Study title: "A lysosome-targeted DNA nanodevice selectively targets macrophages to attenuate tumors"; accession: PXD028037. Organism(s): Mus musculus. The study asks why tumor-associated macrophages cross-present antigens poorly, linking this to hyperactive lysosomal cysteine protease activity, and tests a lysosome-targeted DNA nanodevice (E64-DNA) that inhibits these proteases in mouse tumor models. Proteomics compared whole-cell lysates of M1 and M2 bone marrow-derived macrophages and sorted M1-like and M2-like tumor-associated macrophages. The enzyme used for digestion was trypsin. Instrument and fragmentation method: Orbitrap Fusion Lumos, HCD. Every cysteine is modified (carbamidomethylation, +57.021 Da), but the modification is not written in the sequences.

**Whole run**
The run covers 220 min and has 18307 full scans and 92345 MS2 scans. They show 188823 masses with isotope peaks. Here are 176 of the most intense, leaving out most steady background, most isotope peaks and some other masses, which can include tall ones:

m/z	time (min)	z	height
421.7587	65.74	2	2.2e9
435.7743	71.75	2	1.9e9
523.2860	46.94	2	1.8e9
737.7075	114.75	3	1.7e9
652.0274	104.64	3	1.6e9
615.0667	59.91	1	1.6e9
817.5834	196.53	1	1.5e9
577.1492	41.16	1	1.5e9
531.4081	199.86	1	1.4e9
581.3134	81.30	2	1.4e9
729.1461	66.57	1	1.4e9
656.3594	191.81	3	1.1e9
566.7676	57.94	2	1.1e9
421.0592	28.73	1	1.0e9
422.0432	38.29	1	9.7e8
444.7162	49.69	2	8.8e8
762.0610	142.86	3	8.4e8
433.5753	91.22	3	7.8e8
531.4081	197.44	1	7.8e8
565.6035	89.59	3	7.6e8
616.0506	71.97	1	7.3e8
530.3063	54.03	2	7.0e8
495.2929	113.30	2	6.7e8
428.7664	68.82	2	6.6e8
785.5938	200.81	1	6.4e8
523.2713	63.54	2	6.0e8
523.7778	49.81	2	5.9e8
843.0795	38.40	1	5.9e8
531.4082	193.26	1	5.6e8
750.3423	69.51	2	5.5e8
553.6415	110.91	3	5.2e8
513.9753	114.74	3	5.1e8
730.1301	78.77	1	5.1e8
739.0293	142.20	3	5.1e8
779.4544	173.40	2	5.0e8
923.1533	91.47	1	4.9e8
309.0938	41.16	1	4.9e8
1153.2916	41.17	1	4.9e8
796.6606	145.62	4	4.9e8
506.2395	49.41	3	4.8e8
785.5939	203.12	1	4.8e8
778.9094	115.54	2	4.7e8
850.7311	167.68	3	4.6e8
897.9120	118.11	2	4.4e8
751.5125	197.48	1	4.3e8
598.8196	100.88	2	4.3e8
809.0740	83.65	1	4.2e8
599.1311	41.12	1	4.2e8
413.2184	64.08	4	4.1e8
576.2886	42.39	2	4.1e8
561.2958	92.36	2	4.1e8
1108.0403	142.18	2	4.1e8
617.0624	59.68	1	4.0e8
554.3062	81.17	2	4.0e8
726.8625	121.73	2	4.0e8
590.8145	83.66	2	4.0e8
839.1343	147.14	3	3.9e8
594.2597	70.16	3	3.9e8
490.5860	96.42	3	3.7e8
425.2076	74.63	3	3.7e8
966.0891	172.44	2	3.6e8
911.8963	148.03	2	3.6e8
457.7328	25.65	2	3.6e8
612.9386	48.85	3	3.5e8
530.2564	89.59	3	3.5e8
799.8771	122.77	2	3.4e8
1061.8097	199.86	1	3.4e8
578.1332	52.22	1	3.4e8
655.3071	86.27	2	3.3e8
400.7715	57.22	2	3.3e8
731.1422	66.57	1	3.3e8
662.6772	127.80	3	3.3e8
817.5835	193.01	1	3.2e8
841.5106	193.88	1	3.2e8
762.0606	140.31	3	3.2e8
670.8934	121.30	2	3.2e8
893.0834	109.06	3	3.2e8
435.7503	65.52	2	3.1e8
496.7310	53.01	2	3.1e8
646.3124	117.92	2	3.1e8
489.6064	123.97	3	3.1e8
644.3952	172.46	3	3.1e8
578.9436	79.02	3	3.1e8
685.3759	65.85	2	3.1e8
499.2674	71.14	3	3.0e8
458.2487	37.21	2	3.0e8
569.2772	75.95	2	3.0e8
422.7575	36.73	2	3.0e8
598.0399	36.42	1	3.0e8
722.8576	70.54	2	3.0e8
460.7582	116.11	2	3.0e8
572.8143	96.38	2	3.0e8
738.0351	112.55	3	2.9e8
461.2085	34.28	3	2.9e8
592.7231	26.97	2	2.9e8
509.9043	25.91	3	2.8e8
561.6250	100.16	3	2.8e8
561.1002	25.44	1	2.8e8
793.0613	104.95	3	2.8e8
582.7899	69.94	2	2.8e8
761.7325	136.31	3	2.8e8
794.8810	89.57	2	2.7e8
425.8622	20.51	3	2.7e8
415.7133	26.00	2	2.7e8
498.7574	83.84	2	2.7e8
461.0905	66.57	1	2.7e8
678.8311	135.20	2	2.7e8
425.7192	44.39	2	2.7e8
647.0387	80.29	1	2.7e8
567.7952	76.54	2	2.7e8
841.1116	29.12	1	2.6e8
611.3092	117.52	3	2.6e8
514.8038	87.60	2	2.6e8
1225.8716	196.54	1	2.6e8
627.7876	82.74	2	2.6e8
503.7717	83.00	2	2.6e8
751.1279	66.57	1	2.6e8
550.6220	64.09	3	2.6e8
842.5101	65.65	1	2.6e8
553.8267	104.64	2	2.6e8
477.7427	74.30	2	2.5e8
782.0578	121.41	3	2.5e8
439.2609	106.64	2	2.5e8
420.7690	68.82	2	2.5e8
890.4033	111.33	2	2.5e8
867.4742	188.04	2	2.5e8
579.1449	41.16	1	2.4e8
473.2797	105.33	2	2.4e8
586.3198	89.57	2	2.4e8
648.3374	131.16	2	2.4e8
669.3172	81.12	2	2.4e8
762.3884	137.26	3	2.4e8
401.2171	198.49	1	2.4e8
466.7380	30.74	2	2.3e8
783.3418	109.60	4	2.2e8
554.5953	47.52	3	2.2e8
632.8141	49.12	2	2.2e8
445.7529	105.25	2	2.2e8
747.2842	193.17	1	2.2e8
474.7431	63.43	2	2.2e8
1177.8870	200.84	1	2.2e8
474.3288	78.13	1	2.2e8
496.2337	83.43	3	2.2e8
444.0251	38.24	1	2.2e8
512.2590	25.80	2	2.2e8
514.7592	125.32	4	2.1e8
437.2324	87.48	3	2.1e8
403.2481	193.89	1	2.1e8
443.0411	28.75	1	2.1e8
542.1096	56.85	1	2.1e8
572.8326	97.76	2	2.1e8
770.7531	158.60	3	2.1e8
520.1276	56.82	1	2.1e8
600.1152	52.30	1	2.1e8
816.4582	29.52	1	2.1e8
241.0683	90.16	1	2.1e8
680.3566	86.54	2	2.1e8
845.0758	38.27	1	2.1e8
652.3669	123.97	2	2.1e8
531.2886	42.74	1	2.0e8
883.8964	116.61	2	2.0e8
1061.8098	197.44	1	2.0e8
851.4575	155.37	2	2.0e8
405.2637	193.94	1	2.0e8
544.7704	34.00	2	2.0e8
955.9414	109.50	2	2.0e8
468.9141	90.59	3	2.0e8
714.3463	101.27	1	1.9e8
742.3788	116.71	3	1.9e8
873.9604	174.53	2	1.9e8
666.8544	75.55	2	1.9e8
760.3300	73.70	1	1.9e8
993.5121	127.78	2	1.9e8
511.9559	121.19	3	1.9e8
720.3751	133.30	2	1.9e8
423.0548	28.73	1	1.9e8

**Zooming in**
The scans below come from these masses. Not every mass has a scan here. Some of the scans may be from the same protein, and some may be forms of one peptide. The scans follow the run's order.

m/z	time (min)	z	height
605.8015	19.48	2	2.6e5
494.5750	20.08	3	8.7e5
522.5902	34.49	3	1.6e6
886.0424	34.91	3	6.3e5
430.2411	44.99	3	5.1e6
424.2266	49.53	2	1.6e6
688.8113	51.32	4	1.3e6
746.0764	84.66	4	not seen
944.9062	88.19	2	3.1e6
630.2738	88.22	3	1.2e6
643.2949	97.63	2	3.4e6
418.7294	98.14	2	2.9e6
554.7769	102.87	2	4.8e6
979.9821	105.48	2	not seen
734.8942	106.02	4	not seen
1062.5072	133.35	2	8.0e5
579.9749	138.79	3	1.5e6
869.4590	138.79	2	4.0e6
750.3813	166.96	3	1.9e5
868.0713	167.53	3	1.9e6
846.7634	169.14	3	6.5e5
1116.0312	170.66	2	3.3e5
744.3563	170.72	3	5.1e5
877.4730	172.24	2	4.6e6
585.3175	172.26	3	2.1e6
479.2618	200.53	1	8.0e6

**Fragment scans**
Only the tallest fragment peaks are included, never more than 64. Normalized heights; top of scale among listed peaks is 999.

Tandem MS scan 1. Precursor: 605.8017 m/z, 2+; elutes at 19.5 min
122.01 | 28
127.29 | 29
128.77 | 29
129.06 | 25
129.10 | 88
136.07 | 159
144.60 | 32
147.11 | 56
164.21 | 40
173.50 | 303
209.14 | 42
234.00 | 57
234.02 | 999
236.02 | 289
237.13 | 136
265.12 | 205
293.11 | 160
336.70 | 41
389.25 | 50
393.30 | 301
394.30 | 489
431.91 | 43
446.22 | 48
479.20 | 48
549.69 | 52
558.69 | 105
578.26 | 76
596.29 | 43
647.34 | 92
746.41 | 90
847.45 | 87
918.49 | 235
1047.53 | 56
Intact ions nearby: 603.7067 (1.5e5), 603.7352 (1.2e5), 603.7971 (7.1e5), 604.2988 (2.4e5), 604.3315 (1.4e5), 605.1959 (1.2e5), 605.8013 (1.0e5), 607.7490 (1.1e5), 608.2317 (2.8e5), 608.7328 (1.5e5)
Best match: YEATVEENKK
Certainty: almost certain, 99%
Fragment assignments: 129.10 is y1-H2O, 136.07 is imm(Y), 147.11 is y1, 265.12 is a2, 293.11 is b2, 389.25 is y3, 647.34 is y5, 746.41 is y6, 847.45 is y7, 918.49 is y8, 1047.53 is y9

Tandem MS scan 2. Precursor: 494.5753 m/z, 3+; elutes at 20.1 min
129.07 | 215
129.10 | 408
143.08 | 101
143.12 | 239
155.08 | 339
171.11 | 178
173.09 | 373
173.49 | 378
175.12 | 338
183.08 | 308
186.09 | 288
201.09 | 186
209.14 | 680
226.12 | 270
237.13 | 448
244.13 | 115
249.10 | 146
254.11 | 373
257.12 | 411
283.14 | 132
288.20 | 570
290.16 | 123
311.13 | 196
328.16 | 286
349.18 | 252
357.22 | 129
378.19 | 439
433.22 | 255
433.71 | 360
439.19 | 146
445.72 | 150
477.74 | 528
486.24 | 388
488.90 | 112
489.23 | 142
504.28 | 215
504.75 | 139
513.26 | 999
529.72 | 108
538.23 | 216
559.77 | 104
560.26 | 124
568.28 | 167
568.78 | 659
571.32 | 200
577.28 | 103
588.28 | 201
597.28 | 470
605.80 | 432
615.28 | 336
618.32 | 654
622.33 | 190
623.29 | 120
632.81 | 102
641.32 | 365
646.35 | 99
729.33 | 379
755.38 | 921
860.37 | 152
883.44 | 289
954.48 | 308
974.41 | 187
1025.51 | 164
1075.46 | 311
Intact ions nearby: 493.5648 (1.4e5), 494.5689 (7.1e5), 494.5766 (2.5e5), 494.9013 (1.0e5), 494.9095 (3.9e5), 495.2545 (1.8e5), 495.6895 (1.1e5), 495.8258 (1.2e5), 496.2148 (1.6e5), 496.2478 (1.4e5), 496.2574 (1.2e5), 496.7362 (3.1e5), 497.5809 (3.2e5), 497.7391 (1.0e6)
Best match: EAAGQAAQHNSELR
Certainty: almost certain, 99%
Fragment assignments: 129.07 is int. AG, 143.08 is int. AA, 173.09 is a2, 175.12 is y1, 183.08 is b2-H2O, 186.09 is int. GQ, 201.09 is b2, 244.13 is a3, 254.11 is b3-H2O, 257.12 is int. AGQ, 288.20 is y2, 311.13 is b4-H2O, 328.16 is int. AAGQ, 378.19 is y6(2+), 433.22 is y7-H2O(2+), 433.71 is y7-NH3(2+), 439.19 is b5-H2O, 477.74 is y8(2+), 488.90 is prec-NH3(3+), 489.23 is prec-NH3(3+) iso1, 504.28 is y4, 504.75 is y9-NH3(2+), 513.26 is y9(2+), 568.28 is y10-H2O(2+), 568.78 is y10-NH3(2+), 577.28 is y10(2+), 597.28 is y11-NH3(2+), 605.80 is y11(2+), 618.32 is y5, 632.81 is y12-NH3(2+), 641.32 is y12(2+), 755.38 is y6, 883.44 is y7, 954.48 is y8, 1025.51 is y9
Likely co-fragmented peptide: HVAVTNMNEHSSR, 3+, precursor 494.57. Ions: 237.13 is b2, 349.18 is y3, 486.24 is y4, 615.28 is y5, 622.33 is b6, 729.33 is y6, 860.37 is y7, 974.41 is y8, 1075.46 is y9

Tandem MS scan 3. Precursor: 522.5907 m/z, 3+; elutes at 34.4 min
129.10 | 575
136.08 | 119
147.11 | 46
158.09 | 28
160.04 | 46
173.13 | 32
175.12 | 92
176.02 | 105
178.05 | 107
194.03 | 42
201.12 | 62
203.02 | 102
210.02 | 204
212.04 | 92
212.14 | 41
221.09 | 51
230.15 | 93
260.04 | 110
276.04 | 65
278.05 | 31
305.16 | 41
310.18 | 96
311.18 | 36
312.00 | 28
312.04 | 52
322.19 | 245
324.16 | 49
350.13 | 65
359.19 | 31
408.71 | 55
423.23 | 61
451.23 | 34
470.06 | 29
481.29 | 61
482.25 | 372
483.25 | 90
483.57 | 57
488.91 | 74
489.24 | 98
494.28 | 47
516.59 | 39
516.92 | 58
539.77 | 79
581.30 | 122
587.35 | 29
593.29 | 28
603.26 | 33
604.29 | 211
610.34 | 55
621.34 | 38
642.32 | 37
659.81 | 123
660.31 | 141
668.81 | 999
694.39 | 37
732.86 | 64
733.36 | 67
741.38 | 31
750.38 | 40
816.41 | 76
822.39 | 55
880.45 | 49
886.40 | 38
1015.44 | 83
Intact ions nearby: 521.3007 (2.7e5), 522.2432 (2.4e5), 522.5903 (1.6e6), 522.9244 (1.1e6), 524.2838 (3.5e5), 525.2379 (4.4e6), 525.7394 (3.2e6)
Best match: TKEEDGREAVEFR
Certainty: almost certain, 99%
Fragment assignments: 158.09 is y1-NH3, 175.12 is y1, 212.14 is b2-H2O, 230.15 is b2, 305.16 is y2-NH3, 311.18 is y5(2+), 322.19 is y2, 359.19 is b3, 451.23 is y3, 482.25 is y8(2+), 488.91 is y12(3+), 489.24 is y12(3+) iso1, 516.59 is prec-H2O(3+), 516.92 is prec-NH3(3+), 539.77 is y9(2+), 603.26 is b5, 604.29 is y10(2+), 621.34 is y5, 659.81 is y11-H2O(2+), 660.31 is y11-H2O(2+) iso1, 668.81 is y11(2+), 732.86 is y12(2+), 733.36 is y12(2+) iso1, 750.38 is y6

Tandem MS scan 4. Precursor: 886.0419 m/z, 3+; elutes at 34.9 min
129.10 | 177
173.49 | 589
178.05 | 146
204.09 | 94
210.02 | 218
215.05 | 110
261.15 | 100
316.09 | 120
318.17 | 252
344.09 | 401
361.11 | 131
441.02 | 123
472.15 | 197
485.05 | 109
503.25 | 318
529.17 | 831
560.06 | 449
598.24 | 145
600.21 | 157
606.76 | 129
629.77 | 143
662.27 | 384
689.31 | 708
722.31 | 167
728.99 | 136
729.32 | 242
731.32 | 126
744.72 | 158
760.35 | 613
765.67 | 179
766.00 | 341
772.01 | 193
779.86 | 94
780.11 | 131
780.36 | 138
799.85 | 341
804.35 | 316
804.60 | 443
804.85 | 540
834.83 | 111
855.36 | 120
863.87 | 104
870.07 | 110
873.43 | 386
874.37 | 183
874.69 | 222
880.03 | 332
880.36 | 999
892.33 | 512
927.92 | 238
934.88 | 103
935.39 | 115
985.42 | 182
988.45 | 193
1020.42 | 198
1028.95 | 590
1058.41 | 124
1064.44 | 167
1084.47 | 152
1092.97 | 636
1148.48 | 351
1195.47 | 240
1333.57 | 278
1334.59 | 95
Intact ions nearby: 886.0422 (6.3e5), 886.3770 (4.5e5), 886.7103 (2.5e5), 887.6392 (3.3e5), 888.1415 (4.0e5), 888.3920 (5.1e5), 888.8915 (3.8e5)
Best match: CAEQ(-17.03)GASDKQHQGQCDLAGEGQGGGK
Certainty: more likely than not, 70%
Fragment assignments: 129.10 is y1-H2O, 261.15 is y3, 318.17 is y4, 361.11 is b3, 472.15 is b4, 503.25 is y6, 529.17 is b5, 598.24 is b11(2+), 600.21 is b6, 629.77 is y13-H2O(2+), 662.27 is b12(2+), 689.31 is y8, 722.31 is y15-H2O(2+), 731.32 is y15(2+), 760.35 is y9, 766.00 is y23(3+), 799.85 is y16(2+), 834.83 is b15(2+), 855.36 is y17-NH3(2+), 863.87 is y17(2+), 873.43 is y10, 880.03 is prec-H2O(3+), 880.36 is prec-NH3(3+), 892.33 is b16(2+), 927.92 is y18(2+), 985.42 is y19(2+), 988.45 is y11, 1020.42 is y20-NH3(2+), 1028.95 is y20(2+), 1058.41 is b10, 1084.47 is y22-NH3(2+), 1092.97 is y22(2+), 1148.48 is y12, 1195.47 is b11, 1333.57 is y14

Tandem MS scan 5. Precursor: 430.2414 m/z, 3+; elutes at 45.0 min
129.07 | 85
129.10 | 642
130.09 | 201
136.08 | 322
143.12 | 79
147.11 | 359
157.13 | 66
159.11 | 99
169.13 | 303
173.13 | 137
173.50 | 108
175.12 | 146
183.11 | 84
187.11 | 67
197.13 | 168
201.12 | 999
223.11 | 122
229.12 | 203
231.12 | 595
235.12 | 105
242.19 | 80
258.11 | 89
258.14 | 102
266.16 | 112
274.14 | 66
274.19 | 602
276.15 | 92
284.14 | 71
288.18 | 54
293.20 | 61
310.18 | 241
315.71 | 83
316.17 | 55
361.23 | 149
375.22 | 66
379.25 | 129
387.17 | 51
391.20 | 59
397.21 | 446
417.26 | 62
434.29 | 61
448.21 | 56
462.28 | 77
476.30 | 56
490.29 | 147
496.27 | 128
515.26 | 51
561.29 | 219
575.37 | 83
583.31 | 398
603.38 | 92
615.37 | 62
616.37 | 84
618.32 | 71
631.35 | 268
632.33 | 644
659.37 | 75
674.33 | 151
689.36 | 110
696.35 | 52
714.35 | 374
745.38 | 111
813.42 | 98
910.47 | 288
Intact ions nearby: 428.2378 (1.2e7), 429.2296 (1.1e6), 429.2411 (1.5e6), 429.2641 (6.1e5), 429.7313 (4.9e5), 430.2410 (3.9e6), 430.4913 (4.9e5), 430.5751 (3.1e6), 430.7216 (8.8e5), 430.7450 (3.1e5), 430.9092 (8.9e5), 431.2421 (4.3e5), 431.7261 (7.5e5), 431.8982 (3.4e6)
Best match: LKHPVMSVSYK
Certainty: almost certain, 99%
Fragment assignments: 129.10 is y1-H2O, 130.09 is y1-NH3, 136.08 is imm(Y), 147.11 is y1, 242.19 is b2, 274.14 is int. SVS, 288.18 is b5(2+), 310.18 is y2, 361.23 is b3-H2O, 379.25 is b3, 397.21 is y3, 462.28 is int. KHPV, 476.30 is b4, 496.27 is y4, 515.26 is y9-H2O(2+), 575.37 is b5, 583.31 is y5, 696.35 is y6-H2O, 714.35 is y6, 813.42 is y7, 910.47 is y8

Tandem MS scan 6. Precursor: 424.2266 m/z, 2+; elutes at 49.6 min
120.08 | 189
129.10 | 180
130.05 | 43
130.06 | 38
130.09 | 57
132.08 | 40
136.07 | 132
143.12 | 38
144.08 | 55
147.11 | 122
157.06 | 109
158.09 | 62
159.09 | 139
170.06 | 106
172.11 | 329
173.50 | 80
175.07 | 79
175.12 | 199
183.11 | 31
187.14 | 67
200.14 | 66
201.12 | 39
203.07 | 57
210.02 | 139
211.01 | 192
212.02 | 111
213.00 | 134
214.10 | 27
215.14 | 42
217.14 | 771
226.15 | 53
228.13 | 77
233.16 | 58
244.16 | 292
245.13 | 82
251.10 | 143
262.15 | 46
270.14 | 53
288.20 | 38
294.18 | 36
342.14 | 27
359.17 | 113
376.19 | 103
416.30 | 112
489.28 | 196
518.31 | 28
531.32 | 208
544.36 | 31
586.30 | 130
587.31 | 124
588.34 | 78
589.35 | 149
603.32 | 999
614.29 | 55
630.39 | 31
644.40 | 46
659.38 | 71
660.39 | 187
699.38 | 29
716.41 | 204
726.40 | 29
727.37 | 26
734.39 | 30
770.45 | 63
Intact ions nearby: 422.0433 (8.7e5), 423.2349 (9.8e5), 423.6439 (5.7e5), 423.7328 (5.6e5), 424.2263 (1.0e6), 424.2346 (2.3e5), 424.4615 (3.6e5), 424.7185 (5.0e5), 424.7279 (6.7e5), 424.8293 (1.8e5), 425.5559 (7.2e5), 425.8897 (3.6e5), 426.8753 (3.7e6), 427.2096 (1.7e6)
Best match: MGGLLNSR
Certainty: more likely than not, 70%
Alternatives: MAGVGAVSR (less likely, 30%)
Another sequence also explains some of the peaks.
Fragment assignments, assuming the first: 158.09 is y1-NH3, 175.12 is y1, 262.15 is y2, 359.17 is b4, 376.19 is y3, 489.28 is y4, 586.30 is b6, 659.38 is y6, 699.38 is y7-NH3, 716.41 is y7

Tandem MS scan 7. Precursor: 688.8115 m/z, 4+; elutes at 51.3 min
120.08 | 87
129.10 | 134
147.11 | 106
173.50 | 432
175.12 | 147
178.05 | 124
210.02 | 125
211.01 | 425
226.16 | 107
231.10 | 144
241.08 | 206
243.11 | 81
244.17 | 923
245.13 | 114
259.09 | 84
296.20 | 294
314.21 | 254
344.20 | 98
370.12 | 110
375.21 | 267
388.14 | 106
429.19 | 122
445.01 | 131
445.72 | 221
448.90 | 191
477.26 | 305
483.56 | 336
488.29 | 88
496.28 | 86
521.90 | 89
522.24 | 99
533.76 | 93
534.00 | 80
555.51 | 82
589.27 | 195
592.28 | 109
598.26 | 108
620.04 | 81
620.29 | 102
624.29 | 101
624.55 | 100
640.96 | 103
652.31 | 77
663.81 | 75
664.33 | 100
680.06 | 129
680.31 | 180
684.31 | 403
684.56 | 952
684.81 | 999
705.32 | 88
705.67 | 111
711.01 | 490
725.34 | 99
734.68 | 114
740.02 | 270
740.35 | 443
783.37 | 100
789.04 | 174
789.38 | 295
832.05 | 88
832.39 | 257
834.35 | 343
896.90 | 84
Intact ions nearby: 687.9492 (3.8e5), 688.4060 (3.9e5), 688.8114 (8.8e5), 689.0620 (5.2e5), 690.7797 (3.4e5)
Best match: unknown

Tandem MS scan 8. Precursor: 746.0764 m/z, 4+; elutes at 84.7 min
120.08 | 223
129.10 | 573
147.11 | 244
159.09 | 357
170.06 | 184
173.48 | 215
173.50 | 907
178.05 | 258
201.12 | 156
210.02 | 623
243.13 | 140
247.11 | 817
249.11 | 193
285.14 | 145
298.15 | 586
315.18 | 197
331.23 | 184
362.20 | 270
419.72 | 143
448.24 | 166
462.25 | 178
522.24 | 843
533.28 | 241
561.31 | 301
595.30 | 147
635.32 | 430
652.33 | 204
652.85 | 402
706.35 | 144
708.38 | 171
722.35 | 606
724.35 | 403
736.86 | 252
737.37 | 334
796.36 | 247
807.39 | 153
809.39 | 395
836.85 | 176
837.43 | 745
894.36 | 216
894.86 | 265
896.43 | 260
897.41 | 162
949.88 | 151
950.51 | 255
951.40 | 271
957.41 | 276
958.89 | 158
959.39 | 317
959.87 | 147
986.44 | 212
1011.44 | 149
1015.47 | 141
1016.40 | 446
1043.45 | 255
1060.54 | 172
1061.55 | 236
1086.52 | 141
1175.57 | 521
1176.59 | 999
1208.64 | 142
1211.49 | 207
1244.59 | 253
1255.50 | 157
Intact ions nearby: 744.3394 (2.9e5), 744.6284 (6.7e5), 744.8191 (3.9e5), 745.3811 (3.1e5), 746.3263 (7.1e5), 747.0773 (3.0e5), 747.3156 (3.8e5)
Best match: IPNHVFEIDEDCEKDEDSSSLCSQK
Certainty: almost certain, 99%
Fragment assignments: 120.08 is imm(F), 129.10 is y1-H2O, 147.11 is y1, 201.12 is int. SL, 243.13 is int. EI, 362.20 is y3, 462.25 is b4, 522.24 is y4, 533.28 is b9(2+), 561.31 is b5, 595.30 is int. PNHVF, 635.32 is y5, 708.38 is b6, 722.35 is y6, 809.39 is y7, 836.85 is y14(2+), 837.43 is b7, 894.36 is y15(2+), 894.86 is y15(2+) iso1, 896.43 is y8, 949.88 is y16-H2O(2+), 950.51 is b8, 958.89 is y16(2+), 959.39 is y16(2+) iso1, 1011.44 is y9, 1016.40 is y17(2+), 1043.45 is b17(2+), 1176.59 is b10-H2O, 1255.50 is y11

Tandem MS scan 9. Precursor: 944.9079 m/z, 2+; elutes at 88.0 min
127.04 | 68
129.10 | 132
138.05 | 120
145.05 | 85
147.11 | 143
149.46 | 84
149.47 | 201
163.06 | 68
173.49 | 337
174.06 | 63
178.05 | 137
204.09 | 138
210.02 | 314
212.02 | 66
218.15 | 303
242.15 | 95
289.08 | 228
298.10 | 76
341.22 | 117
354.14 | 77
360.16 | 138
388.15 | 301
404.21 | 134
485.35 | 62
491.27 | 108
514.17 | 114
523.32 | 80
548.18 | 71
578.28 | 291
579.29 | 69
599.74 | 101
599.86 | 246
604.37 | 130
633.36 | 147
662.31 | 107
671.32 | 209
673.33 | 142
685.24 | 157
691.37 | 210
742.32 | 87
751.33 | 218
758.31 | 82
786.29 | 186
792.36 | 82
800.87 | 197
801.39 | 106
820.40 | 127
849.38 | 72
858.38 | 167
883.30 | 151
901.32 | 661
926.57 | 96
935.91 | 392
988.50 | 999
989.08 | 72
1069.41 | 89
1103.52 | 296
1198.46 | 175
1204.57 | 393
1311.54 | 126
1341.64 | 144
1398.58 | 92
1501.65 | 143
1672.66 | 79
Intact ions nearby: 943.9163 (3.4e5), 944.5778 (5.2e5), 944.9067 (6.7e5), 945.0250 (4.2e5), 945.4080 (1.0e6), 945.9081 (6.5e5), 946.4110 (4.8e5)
Best match: (+42.01)-MDVCHTDPAELSSGEAK
Certainty: almost certain, 99%
Fragment assignments: 129.10 is y1-H2O, 147.11 is y1, 174.06 is b1, 218.15 is y2, 289.08 is b2, 298.10 is int. CH, 354.14 is int. HTD, 360.16 is a3, 388.15 is b3, 404.21 is y4, 514.17 is int. CHTD, 548.18 is b4, 578.28 is y6, 662.31 is y13-H2O(2+), 671.32 is y13(2+), 685.24 is b5, 691.37 is y7, 751.33 is y14(2+), 786.29 is b6, 792.36 is y15-NH3(2+), 800.87 is y15(2+), 820.40 is y8, 849.38 is y16-H2O(2+), 858.38 is y16(2+), 883.30 is b7-H2O, 901.32 is b7, 935.91 is prec-H2O(2+), 988.50 is y10, 1069.41 is b9, 1103.52 is y11, 1198.46 is b10, 1204.57 is y12, 1311.54 is b11, 1341.64 is y13, 1398.58 is b12, 1501.65 is y14

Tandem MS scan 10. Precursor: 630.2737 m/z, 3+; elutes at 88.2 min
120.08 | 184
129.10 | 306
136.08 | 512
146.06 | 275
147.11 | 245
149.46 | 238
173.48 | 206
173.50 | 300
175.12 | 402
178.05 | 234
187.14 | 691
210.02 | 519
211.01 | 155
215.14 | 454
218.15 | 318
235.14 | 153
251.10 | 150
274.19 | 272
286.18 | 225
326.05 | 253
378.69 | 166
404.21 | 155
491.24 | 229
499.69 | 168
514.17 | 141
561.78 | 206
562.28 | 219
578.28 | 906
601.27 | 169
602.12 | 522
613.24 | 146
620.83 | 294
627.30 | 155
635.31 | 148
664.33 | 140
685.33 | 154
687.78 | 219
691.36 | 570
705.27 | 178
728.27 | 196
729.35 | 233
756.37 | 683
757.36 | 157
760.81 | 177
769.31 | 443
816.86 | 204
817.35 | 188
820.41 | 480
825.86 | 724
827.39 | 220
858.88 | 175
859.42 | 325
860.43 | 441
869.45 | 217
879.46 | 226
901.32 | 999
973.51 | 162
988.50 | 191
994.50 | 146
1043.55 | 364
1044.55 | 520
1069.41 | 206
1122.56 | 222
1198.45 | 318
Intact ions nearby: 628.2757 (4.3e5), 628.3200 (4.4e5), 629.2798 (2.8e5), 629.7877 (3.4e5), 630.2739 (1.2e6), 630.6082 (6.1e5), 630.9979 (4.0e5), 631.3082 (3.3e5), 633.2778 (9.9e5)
The same neutral mass as scan 9, at another charge and at about the same time. The peaks in common include scan 9's b10, y1, y2, y4, y6, y7, y8 and y10.
Best match: (+42.01)-MDVCHTDPAELSSGEAK
Certainty: almost certain, 99%
Fragment assignments: 129.10 is y1-H2O, 146.06 is a1, 147.11 is y1, 218.15 is y2, 404.21 is y4, 491.24 is y5, 499.69 is b8(2+), 514.17 is int. CHTD, 578.28 is y6, 691.36 is y7, 820.41 is y8, 901.32 is b7, 988.50 is y10, 1069.41 is b9, 1198.45 is b10

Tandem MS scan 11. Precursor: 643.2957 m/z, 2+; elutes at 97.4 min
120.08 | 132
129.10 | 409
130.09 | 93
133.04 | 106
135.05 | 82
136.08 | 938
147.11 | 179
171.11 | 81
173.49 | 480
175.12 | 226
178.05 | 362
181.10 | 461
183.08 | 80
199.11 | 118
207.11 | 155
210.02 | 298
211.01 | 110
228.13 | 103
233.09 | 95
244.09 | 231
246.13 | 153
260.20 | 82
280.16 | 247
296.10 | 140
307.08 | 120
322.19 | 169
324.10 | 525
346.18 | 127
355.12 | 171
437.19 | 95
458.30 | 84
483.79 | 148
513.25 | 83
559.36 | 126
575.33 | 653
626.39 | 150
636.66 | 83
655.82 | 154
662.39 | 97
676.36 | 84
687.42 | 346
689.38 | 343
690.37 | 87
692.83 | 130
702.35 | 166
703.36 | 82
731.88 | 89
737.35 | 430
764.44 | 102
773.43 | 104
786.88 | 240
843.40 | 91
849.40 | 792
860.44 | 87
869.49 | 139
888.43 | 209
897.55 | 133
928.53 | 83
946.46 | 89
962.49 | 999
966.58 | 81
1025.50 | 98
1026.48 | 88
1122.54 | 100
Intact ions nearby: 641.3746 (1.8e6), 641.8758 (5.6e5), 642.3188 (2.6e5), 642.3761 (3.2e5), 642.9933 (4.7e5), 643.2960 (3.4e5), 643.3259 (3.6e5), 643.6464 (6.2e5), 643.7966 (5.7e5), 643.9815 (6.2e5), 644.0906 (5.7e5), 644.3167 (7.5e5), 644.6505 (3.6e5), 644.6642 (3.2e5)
Best match: YCLCNPGVFR
Certainty: almost certain, 99%
Fragment assignments: 120.08 is imm(F), 133.04 is imm(C(cam)), 136.08 is imm(Y), 175.12 is y1, 296.10 is a2, 322.19 is y2, 324.10 is b2, 437.19 is b3, 575.33 is y5, 689.38 is y6, 849.40 is y7, 962.49 is y8

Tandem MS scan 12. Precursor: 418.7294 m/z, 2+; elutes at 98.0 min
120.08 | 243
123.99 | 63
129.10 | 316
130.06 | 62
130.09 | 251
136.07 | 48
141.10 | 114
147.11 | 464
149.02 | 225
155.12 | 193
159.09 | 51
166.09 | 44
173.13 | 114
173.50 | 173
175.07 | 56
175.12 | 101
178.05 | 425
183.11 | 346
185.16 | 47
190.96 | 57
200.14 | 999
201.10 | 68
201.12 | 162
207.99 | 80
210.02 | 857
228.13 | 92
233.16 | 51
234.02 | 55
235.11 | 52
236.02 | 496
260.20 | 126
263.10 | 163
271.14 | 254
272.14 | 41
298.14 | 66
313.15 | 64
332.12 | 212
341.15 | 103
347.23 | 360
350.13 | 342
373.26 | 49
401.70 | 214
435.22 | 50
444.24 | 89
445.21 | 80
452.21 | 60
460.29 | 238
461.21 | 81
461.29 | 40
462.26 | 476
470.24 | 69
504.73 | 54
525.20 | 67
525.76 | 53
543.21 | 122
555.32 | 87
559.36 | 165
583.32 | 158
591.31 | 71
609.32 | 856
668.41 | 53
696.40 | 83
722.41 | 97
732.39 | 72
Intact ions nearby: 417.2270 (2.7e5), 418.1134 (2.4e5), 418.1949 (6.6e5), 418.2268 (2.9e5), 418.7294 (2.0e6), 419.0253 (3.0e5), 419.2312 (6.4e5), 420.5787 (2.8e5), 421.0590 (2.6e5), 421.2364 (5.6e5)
Best match: NLFDSIK
Certainty: almost certain, 99%
Fragment assignments: 120.08 is imm(F), 129.10 is y1-H2O, 130.09 is y1-NH3, 147.11 is y1, 200.14 is a2, 228.13 is b2, 260.20 is y2, 332.12 is int. FDS-H2O, 347.23 is y3, 350.13 is int. FDS, 444.24 is y4-H2O, 462.26 is y4, 591.31 is y5-H2O, 609.32 is y5, 722.41 is y6

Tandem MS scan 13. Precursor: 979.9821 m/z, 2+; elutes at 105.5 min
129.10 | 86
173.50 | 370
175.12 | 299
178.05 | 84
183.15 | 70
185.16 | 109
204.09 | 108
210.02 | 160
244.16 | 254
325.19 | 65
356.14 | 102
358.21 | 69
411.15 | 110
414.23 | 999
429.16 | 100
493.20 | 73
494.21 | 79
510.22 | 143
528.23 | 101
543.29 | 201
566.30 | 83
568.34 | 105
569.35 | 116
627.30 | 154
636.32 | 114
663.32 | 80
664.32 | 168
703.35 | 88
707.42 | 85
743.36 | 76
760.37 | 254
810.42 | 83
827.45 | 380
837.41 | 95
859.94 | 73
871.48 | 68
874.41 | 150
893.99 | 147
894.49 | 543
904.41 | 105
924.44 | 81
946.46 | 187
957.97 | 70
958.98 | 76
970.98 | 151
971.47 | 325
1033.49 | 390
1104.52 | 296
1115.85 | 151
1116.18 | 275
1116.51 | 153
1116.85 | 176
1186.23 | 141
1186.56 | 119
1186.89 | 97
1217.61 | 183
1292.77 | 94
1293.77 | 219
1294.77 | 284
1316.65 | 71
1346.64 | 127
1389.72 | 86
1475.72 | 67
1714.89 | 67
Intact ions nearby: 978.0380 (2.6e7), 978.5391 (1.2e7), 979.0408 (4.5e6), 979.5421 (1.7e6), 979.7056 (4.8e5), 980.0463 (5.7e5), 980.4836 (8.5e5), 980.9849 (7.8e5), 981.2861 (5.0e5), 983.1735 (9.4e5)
Best match: (-17.03)-QETSVVNYIDQRPAAER
Certainty: almost certain, 99%
Fragment assignments: 175.12 is y1, 411.15 is b4-H2O, 429.16 is b4, 510.22 is b5-H2O, 528.23 is b5, 543.29 is y5, 627.30 is b6, 810.42 is y7-NH3, 827.45 is y7, 859.94 is y15(2+), 904.41 is b8, 970.98 is prec-H2O(2+), 971.47 is prec-NH3(2+)
Likely co-fragmented peptide: LVGSQEELASWGHEYVR, 2+, precursor 980.48. Ions: 566.30 is y4, 703.35 is y5, 743.36 is b7, 760.37 is y6, 946.46 is y7, 1033.49 is y8, 1104.52 is y9, 1217.61 is y10

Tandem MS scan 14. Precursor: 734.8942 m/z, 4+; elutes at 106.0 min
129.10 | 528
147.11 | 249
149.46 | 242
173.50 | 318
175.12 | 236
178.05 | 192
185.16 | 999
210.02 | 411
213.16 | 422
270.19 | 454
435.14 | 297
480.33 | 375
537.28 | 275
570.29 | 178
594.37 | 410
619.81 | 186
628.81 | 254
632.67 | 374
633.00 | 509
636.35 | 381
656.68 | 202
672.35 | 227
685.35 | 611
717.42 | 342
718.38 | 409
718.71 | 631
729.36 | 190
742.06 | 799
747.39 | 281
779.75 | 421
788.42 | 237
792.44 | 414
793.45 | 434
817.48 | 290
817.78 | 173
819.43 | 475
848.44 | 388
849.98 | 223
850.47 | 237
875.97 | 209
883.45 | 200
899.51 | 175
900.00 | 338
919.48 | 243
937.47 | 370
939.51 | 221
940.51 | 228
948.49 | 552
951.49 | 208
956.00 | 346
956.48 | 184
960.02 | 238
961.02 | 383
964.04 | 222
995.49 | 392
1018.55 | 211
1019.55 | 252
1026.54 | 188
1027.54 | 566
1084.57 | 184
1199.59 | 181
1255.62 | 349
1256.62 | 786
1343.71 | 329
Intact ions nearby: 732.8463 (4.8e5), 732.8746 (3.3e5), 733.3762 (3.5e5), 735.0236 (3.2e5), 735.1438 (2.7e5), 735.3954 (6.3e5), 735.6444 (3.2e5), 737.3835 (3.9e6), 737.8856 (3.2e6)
Best match: RIPINCEQQVNLKPIDVATDEIKDK
Certainty: almost certain, 99%
Fragment assignments: 129.10 is y1-H2O, 147.11 is y1, 175.12 is b3-H2O(2+), 270.19 is b2, 480.33 is b4, 570.29 is b9(2+), 594.37 is b5, 619.81 is b10(2+), 672.35 is y12(2+), 747.39 is y6, 788.42 is b13-H2O(2+), 848.44 is y7, 849.98 is y15(2+), 883.45 is b7, 899.51 is y16(2+), 900.00 is y16(2+) iso1, 919.48 is y8, 951.49 is b16-NH3(2+), 960.02 is b16(2+), 1018.55 is y9, 1019.55 is y9 iso1, 1343.71 is y12

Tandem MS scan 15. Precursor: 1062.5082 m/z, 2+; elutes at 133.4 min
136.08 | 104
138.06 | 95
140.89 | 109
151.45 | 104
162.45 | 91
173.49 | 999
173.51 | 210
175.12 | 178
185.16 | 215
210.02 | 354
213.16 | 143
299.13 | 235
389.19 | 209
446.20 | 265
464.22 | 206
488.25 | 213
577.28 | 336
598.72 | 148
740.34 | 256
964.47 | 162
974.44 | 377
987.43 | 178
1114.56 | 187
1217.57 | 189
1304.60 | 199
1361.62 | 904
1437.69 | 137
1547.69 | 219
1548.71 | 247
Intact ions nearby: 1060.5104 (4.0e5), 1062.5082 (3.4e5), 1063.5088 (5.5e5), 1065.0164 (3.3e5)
Best match: ISGTAFSVGSGSVYAYGVMDR
Certainty: highly likely, 90%
Fragment assignments: 136.08 is imm(Y), 175.12 is y1, 577.28 is y5, 740.34 is y6, 964.47 is b11, 974.44 is y8, 1217.57 is y11, 1304.60 is y12, 1361.62 is y13, 1547.69 is y15

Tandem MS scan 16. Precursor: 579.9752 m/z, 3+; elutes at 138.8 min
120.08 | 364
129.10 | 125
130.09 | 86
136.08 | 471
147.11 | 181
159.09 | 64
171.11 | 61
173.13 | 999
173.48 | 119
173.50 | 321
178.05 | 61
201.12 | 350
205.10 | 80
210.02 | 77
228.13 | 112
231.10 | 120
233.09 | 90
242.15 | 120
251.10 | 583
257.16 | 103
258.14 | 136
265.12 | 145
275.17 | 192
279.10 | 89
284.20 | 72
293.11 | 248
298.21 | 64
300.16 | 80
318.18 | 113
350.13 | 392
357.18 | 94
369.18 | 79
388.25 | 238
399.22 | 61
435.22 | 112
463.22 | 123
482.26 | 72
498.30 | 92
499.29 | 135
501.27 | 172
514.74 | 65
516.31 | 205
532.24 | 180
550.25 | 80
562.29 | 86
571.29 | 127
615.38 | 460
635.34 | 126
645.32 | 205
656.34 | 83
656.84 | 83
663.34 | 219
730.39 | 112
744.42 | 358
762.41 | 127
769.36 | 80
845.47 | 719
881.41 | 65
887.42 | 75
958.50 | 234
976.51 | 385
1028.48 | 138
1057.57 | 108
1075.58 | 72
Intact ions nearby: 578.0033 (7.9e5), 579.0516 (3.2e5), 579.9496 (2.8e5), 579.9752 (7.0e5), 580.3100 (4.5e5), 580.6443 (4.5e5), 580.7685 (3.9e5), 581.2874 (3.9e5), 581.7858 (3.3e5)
Best match: SLYEGLVMTEVQIQK
Certainty: almost certain, 99%
Fragment assignments: 129.10 is y1-H2O, 130.09 is y1-NH3, 136.08 is imm(Y), 147.11 is y1, 171.11 is int. GL, 173.13 is a2, 201.12 is b2, 228.13 is int. VQ, 231.10 is int. TE, 233.09 is int. MT, 242.15 is int. QI, 257.16 is y2-H2O, 258.14 is y2-NH3, 265.12 is int. YE-CO, 275.17 is y2, 293.11 is int. YE, 300.16 is int. EGL, 350.13 is int. YEG, 357.18 is int. EVQ, 388.25 is y3, 399.22 is int. EGLV, 463.22 is int. LYEG, 498.30 is y4-H2O, 499.29 is y4-NH3, 516.31 is y4, 532.24 is b5-H2O, 550.25 is b5, 615.38 is y5, 635.34 is a6, 645.32 is b6-H2O, 663.34 is b6, 744.42 is y6, 762.41 is b7, 845.47 is y7, 958.50 is y8-H2O, 976.51 is y8, 1057.57 is y9-H2O, 1075.58 is y9

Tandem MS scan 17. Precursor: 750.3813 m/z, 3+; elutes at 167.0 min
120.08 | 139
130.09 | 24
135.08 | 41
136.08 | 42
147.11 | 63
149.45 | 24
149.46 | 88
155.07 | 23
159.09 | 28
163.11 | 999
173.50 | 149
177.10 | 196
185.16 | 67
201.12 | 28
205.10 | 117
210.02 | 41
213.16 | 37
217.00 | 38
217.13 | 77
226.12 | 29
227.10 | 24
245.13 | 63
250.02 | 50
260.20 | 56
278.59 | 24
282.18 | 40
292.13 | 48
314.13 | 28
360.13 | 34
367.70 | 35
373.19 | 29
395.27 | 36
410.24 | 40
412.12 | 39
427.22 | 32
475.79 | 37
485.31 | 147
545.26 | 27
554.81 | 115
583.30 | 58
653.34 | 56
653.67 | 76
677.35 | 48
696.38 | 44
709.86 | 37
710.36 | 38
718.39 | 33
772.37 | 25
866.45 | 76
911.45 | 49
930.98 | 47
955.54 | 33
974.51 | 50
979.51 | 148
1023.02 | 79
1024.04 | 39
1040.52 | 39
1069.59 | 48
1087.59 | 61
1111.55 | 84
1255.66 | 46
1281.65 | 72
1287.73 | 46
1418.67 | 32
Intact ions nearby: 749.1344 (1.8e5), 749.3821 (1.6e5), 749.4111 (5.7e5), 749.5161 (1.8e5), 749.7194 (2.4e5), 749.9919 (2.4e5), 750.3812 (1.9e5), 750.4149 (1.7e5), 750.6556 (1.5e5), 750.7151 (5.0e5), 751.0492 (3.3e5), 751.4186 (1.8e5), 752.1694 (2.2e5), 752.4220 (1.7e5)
Best match: GFSPESLIHGIAESQLCYIK
Certainty: almost certain, 99%
Fragment assignments: 120.08 is imm(F), 130.09 is y1-NH3, 136.08 is imm(Y), 147.11 is y1, 177.10 is a2, 205.10 is b2, 260.20 is y2, 292.13 is b3, 314.13 is int. SPE, 427.22 is int. PESL, 583.30 is y4, 653.34 is y17(3+), 653.67 is y17(3+) iso1, 696.38 is y5, 709.86 is y12(2+), 710.36 is y12(2+) iso1, 866.45 is y15(2+), 911.45 is y7, 930.98 is y16(2+), 979.51 is y17(2+), 1023.02 is y18(2+), 1040.52 is y8, 1111.55 is y9, 1281.65 is y11

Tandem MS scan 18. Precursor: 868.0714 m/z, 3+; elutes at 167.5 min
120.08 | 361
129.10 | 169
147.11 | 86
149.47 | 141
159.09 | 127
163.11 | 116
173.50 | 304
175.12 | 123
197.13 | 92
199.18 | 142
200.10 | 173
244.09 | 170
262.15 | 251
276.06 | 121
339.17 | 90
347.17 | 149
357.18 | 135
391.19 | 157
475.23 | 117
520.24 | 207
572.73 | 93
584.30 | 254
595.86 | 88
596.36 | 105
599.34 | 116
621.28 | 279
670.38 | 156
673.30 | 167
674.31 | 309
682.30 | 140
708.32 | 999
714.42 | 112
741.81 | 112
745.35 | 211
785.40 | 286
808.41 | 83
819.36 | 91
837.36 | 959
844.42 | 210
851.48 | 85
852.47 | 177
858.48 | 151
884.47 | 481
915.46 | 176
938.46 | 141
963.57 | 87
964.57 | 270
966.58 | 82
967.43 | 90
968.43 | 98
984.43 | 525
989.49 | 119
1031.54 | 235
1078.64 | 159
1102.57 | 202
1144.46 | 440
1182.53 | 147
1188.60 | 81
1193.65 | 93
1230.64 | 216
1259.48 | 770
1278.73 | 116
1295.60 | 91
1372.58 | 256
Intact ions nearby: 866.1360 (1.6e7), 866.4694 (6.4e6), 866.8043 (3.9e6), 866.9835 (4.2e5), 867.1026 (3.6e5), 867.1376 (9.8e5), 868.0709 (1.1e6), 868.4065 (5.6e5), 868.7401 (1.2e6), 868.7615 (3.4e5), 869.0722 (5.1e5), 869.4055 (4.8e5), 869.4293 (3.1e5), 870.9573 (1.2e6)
Best match: LKDEIADVFAQIDCFESTEESR
Certainty: almost certain, 99%
Fragment assignments: 120.08 is imm(F), 175.12 is y1, 200.10 is int. AQ, 262.15 is y2, 276.06 is int. DC, 347.17 is int. FAQ, 357.18 is int. QID, 391.19 is y3, 520.24 is y4, 572.73 is y9(2+), 599.34 is b5, 621.28 is y5, 670.38 is b6, 708.32 is y6, 741.81 is y12-H2O(2+), 785.40 is b7, 819.36 is y7-H2O, 837.36 is y7, 884.47 is b8, 984.43 is y8, 1031.54 is b9, 1102.57 is b10, 1144.46 is y9, 1230.64 is b11, 1259.48 is y10, 1372.58 is y11

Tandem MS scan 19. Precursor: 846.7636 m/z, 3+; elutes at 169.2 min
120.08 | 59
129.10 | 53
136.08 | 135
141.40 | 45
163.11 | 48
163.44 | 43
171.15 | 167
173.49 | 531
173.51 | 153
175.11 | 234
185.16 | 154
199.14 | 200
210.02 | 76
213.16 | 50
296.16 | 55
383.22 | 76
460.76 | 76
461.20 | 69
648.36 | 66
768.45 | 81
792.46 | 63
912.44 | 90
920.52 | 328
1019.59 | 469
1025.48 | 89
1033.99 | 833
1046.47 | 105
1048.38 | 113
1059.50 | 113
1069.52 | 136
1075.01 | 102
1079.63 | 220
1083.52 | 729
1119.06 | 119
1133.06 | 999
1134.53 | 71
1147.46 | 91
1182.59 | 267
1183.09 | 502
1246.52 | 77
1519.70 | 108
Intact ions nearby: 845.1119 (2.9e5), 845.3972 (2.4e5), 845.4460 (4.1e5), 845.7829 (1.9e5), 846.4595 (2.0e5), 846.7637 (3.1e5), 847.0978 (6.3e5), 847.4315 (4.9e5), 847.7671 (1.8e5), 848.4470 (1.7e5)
Best match: KGPAPLNLEVPAYEFTSDDVVVVG plus a sodium ion in place of a proton (+21.982 Da), site not determined
Certainty: about even, 40%
Fragment assignments: 120.08 is imm(F), 136.08 is imm(Y), 171.15 is int. VV-CO, 175.11 is y2, 199.14 is int. VV, 460.76 is b9(2+), 461.20 is int. PAYE, 912.44 is y9, 920.52 is b9, 1019.59 is b10, 1025.48 is b19-NH3(2+), 1033.99 is b19(2+), 1059.50 is y10, 1075.01 is b20-NH3(2+), 1083.52 is b20(2+), 1133.06 is b21(2+), 1182.59 is b22(2+), 1183.09 is b22(2+) iso1, 1519.70 is y14

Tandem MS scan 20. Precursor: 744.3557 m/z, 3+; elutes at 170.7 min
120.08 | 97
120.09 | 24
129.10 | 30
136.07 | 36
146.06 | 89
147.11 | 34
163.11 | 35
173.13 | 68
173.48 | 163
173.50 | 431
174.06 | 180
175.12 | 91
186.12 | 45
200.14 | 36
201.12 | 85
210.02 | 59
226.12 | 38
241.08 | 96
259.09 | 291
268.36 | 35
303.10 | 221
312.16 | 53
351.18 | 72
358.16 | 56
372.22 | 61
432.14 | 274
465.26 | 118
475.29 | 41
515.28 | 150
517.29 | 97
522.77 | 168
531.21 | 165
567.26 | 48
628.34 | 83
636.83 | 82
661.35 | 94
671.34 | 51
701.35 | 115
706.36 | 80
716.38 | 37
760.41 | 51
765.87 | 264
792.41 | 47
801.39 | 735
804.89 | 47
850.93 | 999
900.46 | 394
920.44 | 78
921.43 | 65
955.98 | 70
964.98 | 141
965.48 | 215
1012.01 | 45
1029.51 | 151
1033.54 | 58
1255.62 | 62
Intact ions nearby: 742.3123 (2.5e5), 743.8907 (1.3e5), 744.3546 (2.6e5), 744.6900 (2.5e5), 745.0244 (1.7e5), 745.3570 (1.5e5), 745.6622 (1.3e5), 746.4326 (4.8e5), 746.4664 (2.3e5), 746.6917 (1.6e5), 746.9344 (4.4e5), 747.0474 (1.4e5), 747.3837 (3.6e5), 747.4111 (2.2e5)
Best match: (+42.01)-MEEVVAEELDDEEQLVRR
Certainty: almost certain, 99%
Fragment assignments: 146.06 is a1, 174.06 is b1, 175.12 is y1, 241.08 is int. EE-H2O, 259.09 is int. EE, 303.10 is b2, 358.16 is int. EEV, 432.14 is b3, 465.26 is y7(2+), 522.77 is y8(2+), 531.21 is b4, 636.83 is y10(2+), 701.35 is y11(2+), 765.87 is y12(2+), 801.39 is y13(2+), 850.93 is y14(2+), 900.46 is y15(2+), 955.98 is y16-H2O(2+), 964.98 is y16(2+), 965.48 is y16(2+) iso1, 1029.51 is y17(2+), 1255.62 is y10-NH3

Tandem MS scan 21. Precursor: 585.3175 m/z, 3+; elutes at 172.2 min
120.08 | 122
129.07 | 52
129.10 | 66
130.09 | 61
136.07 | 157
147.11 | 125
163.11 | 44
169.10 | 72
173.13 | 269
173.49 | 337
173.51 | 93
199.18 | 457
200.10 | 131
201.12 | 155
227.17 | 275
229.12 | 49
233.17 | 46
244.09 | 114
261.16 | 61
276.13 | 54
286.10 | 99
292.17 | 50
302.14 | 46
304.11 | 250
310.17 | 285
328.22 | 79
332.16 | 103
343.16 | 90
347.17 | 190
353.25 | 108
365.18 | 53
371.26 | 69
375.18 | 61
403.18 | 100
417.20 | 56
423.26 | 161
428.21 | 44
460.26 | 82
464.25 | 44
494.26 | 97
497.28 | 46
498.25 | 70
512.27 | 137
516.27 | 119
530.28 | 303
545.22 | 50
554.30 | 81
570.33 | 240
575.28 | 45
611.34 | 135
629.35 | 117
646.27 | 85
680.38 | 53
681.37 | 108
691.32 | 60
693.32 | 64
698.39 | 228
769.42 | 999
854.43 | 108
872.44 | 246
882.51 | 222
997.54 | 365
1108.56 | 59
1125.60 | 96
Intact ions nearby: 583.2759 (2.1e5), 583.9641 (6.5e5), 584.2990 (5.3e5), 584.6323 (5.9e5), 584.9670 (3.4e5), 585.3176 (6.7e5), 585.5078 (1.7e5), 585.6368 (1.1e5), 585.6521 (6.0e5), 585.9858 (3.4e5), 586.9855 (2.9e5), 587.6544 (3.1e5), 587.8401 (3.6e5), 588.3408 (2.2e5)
Best match: LLTSDVQDIAQFLYK
Certainty: almost certain, 99%
Fragment assignments: 120.08 is imm(F), 129.10 is y1-H2O, 130.09 is y1-NH3, 136.07 is imm(Y), 147.11 is y1, 199.18 is a2, 200.10 is int. AQ, 201.12 is int. DI-CO, 227.17 is b2, 229.12 is int. DI, 233.17 is int. FL-CO, 244.09 is int. QD, 261.16 is int. FL, 276.13 is int. QF, 286.10 is int. TSD-H2O, 302.14 is int. SDV, 304.11 is int. TSD, 310.17 is y2, 328.22 is b3, 343.16 is int. DVQ, 347.17 is int. AQF, 403.18 is int. TSDV, 417.20 is int. LTSD, 423.26 is y3, 428.21 is int. QDIA, 460.26 is int. IAQF, 512.27 is b5-H2O, 530.28 is b5, 554.30 is y9-H2O(2+), 570.33 is y4, 611.34 is b6-H2O, 629.35 is b6, 681.37 is y5-NH3, 698.39 is y5, 769.42 is y6, 854.43 is b8-H2O, 872.44 is b8, 882.51 is y7, 997.54 is y8, 1108.56 is y9-NH3, 1125.60 is y9

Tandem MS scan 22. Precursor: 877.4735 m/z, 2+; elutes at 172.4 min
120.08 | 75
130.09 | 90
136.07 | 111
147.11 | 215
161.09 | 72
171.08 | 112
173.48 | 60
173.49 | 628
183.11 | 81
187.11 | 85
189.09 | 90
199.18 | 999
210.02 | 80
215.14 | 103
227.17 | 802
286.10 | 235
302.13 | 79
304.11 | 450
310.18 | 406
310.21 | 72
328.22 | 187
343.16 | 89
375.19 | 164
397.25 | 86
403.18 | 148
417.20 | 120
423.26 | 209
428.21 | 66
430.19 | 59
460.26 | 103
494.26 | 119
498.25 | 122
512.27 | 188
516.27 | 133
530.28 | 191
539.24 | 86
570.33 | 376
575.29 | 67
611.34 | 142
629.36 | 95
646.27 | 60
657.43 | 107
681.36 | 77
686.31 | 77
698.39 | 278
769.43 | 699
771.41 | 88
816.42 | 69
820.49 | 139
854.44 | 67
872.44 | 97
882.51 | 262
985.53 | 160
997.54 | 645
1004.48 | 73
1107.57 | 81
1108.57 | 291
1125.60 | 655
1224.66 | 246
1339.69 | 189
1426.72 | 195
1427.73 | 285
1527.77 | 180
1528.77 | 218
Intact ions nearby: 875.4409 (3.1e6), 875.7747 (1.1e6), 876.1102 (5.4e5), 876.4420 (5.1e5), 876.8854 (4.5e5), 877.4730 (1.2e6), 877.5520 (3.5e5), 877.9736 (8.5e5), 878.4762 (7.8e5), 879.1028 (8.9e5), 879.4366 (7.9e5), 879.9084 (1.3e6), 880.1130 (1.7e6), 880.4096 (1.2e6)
The same neutral mass as scan 21, at another charge and at about the same time. The peaks in common include that scan's y2, y3, y4, y5, y6, y7, y8 and y9.
Best match: LLTSDVQDIAQFLYK
Certainty: almost certain, 99%
Fragment assignments: 120.08 is imm(F), 130.09 is y1-NH3, 136.07 is imm(Y), 147.11 is y1, 161.09 is int. TS-CO, 171.08 is int. TS-H2O, 189.09 is int. TS, 199.18 is a2, 215.14 is int. LT, 227.17 is b2, 286.10 is int. TSD-H2O, 302.13 is int. SDV, 304.11 is int. TSD, 310.18 is y2, 310.21 is b3-H2O, 328.22 is b3, 343.16 is int. DVQ, 397.25 is b4-H2O, 403.18 is int. TSDV, 417.20 is int. LTSD, 423.26 is y3, 428.21 is int. QDIA, 430.19 is int. SDVQ, 460.26 is int. IAQF, 512.27 is b5-H2O, 530.28 is b5, 570.33 is y4, 611.34 is b6-H2O, 629.36 is b6, 681.36 is y5-NH3, 698.39 is y5, 769.43 is y6, 854.44 is b8-H2O, 872.44 is b8, 882.51 is y7, 985.53 is b9, 997.54 is y8, 1107.57 is y9-H2O, 1108.57 is y9-NH3, 1125.60 is y9, 1224.66 is y10, 1339.69 is y11, 1426.72 is y12, 1427.73 is b13-NH3, 1527.77 is y13, 1528.77 is y13 iso1

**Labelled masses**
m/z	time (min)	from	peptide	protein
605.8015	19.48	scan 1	YEATVEENKK	Mycbp
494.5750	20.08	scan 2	EAAGQAAQHNSELR	Gcc2
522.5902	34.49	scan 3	TKEEDGREAVEFR	Pacc1
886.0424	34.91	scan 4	CAEQ(-17.03)GASDKQHQGQCDLAGEGQGGGK (uncertain)	Efl1, if the peptide is right
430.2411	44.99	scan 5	LKHPVMSVSYK	Pacc1
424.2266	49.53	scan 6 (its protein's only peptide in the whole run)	MGGLLNSR (uncertain)	Cyp2r1, if the peptide is right (rests on one peptide)
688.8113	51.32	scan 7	no label	-
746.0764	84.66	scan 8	IPNHVFEIDEDCEKDEDSSSLCSQK	Dock11
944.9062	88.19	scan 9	(+42.01)-MDVCHTDPAELSSGEAK	Cyth4
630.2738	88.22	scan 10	(+42.01)-MDVCHTDPAELSSGEAK	Cyth4
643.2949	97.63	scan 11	YCLCNPGVFR	Cyth4
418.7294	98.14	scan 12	NLFDSIK	Cyth4
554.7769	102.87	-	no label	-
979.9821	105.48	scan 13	(-17.03)-QETSVVNYIDQRPAAER	Pacc1
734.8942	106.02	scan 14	RIPINCEQQVNLKPIDVATDEIKDK	Dock11
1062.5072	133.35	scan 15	ISGTAFSVGSGSVYAYGVMDR	Psmb5
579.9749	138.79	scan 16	SLYEGLVMTEVQIQK	Grpel1
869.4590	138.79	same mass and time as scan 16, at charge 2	SLYEGLVMTEVQIQK	Grpel1
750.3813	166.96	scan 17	GFSPESLIHGIAESQLCYIK	Dock11
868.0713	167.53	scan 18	LKDEIADVFAQIDCFESTEESR	Cyth4
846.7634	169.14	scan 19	KGPAPLNLEVPAYEFTSDDVVVVG and a sodium ion in place of a proton (+21.982 Da), position not fixed by the fragments (only a guess)	Uqcrfs1, if the peptide is right
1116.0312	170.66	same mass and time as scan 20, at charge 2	(+42.01)-MEEVVAEELDDEEQLVRR	Otud6b
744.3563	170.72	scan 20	(+42.01)-MEEVVAEELDDEEQLVRR	Otud6b
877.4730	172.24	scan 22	LLTSDVQDIAQFLYK	Cyth4
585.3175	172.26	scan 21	LLTSDVQDIAQFLYK	Cyth4
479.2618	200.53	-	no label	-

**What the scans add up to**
- Scans 3, 5 and 13: 3 peptides of Proton-activated chloride channel (Pacc1, Q9D771). These scans cover residues 96-106 and 247-276 of its 350 residues.
- Scans 8, 14 and 17: 3 peptides of Dedicator of cytokinesis protein 11 (Dock11, A2AF47). These scans cover residues 139-163, 443-462 and 1901-1925 of its 2073 residues.
- Scans 9, 10, 11, 12, 18, 21 and 22: 5 peptides of Cytohesin-4 (Cyth4, Q80YW0). These scans cover residues 1-17, 36-57, 88-102, 171-180 and 233-239 of its 393 residues.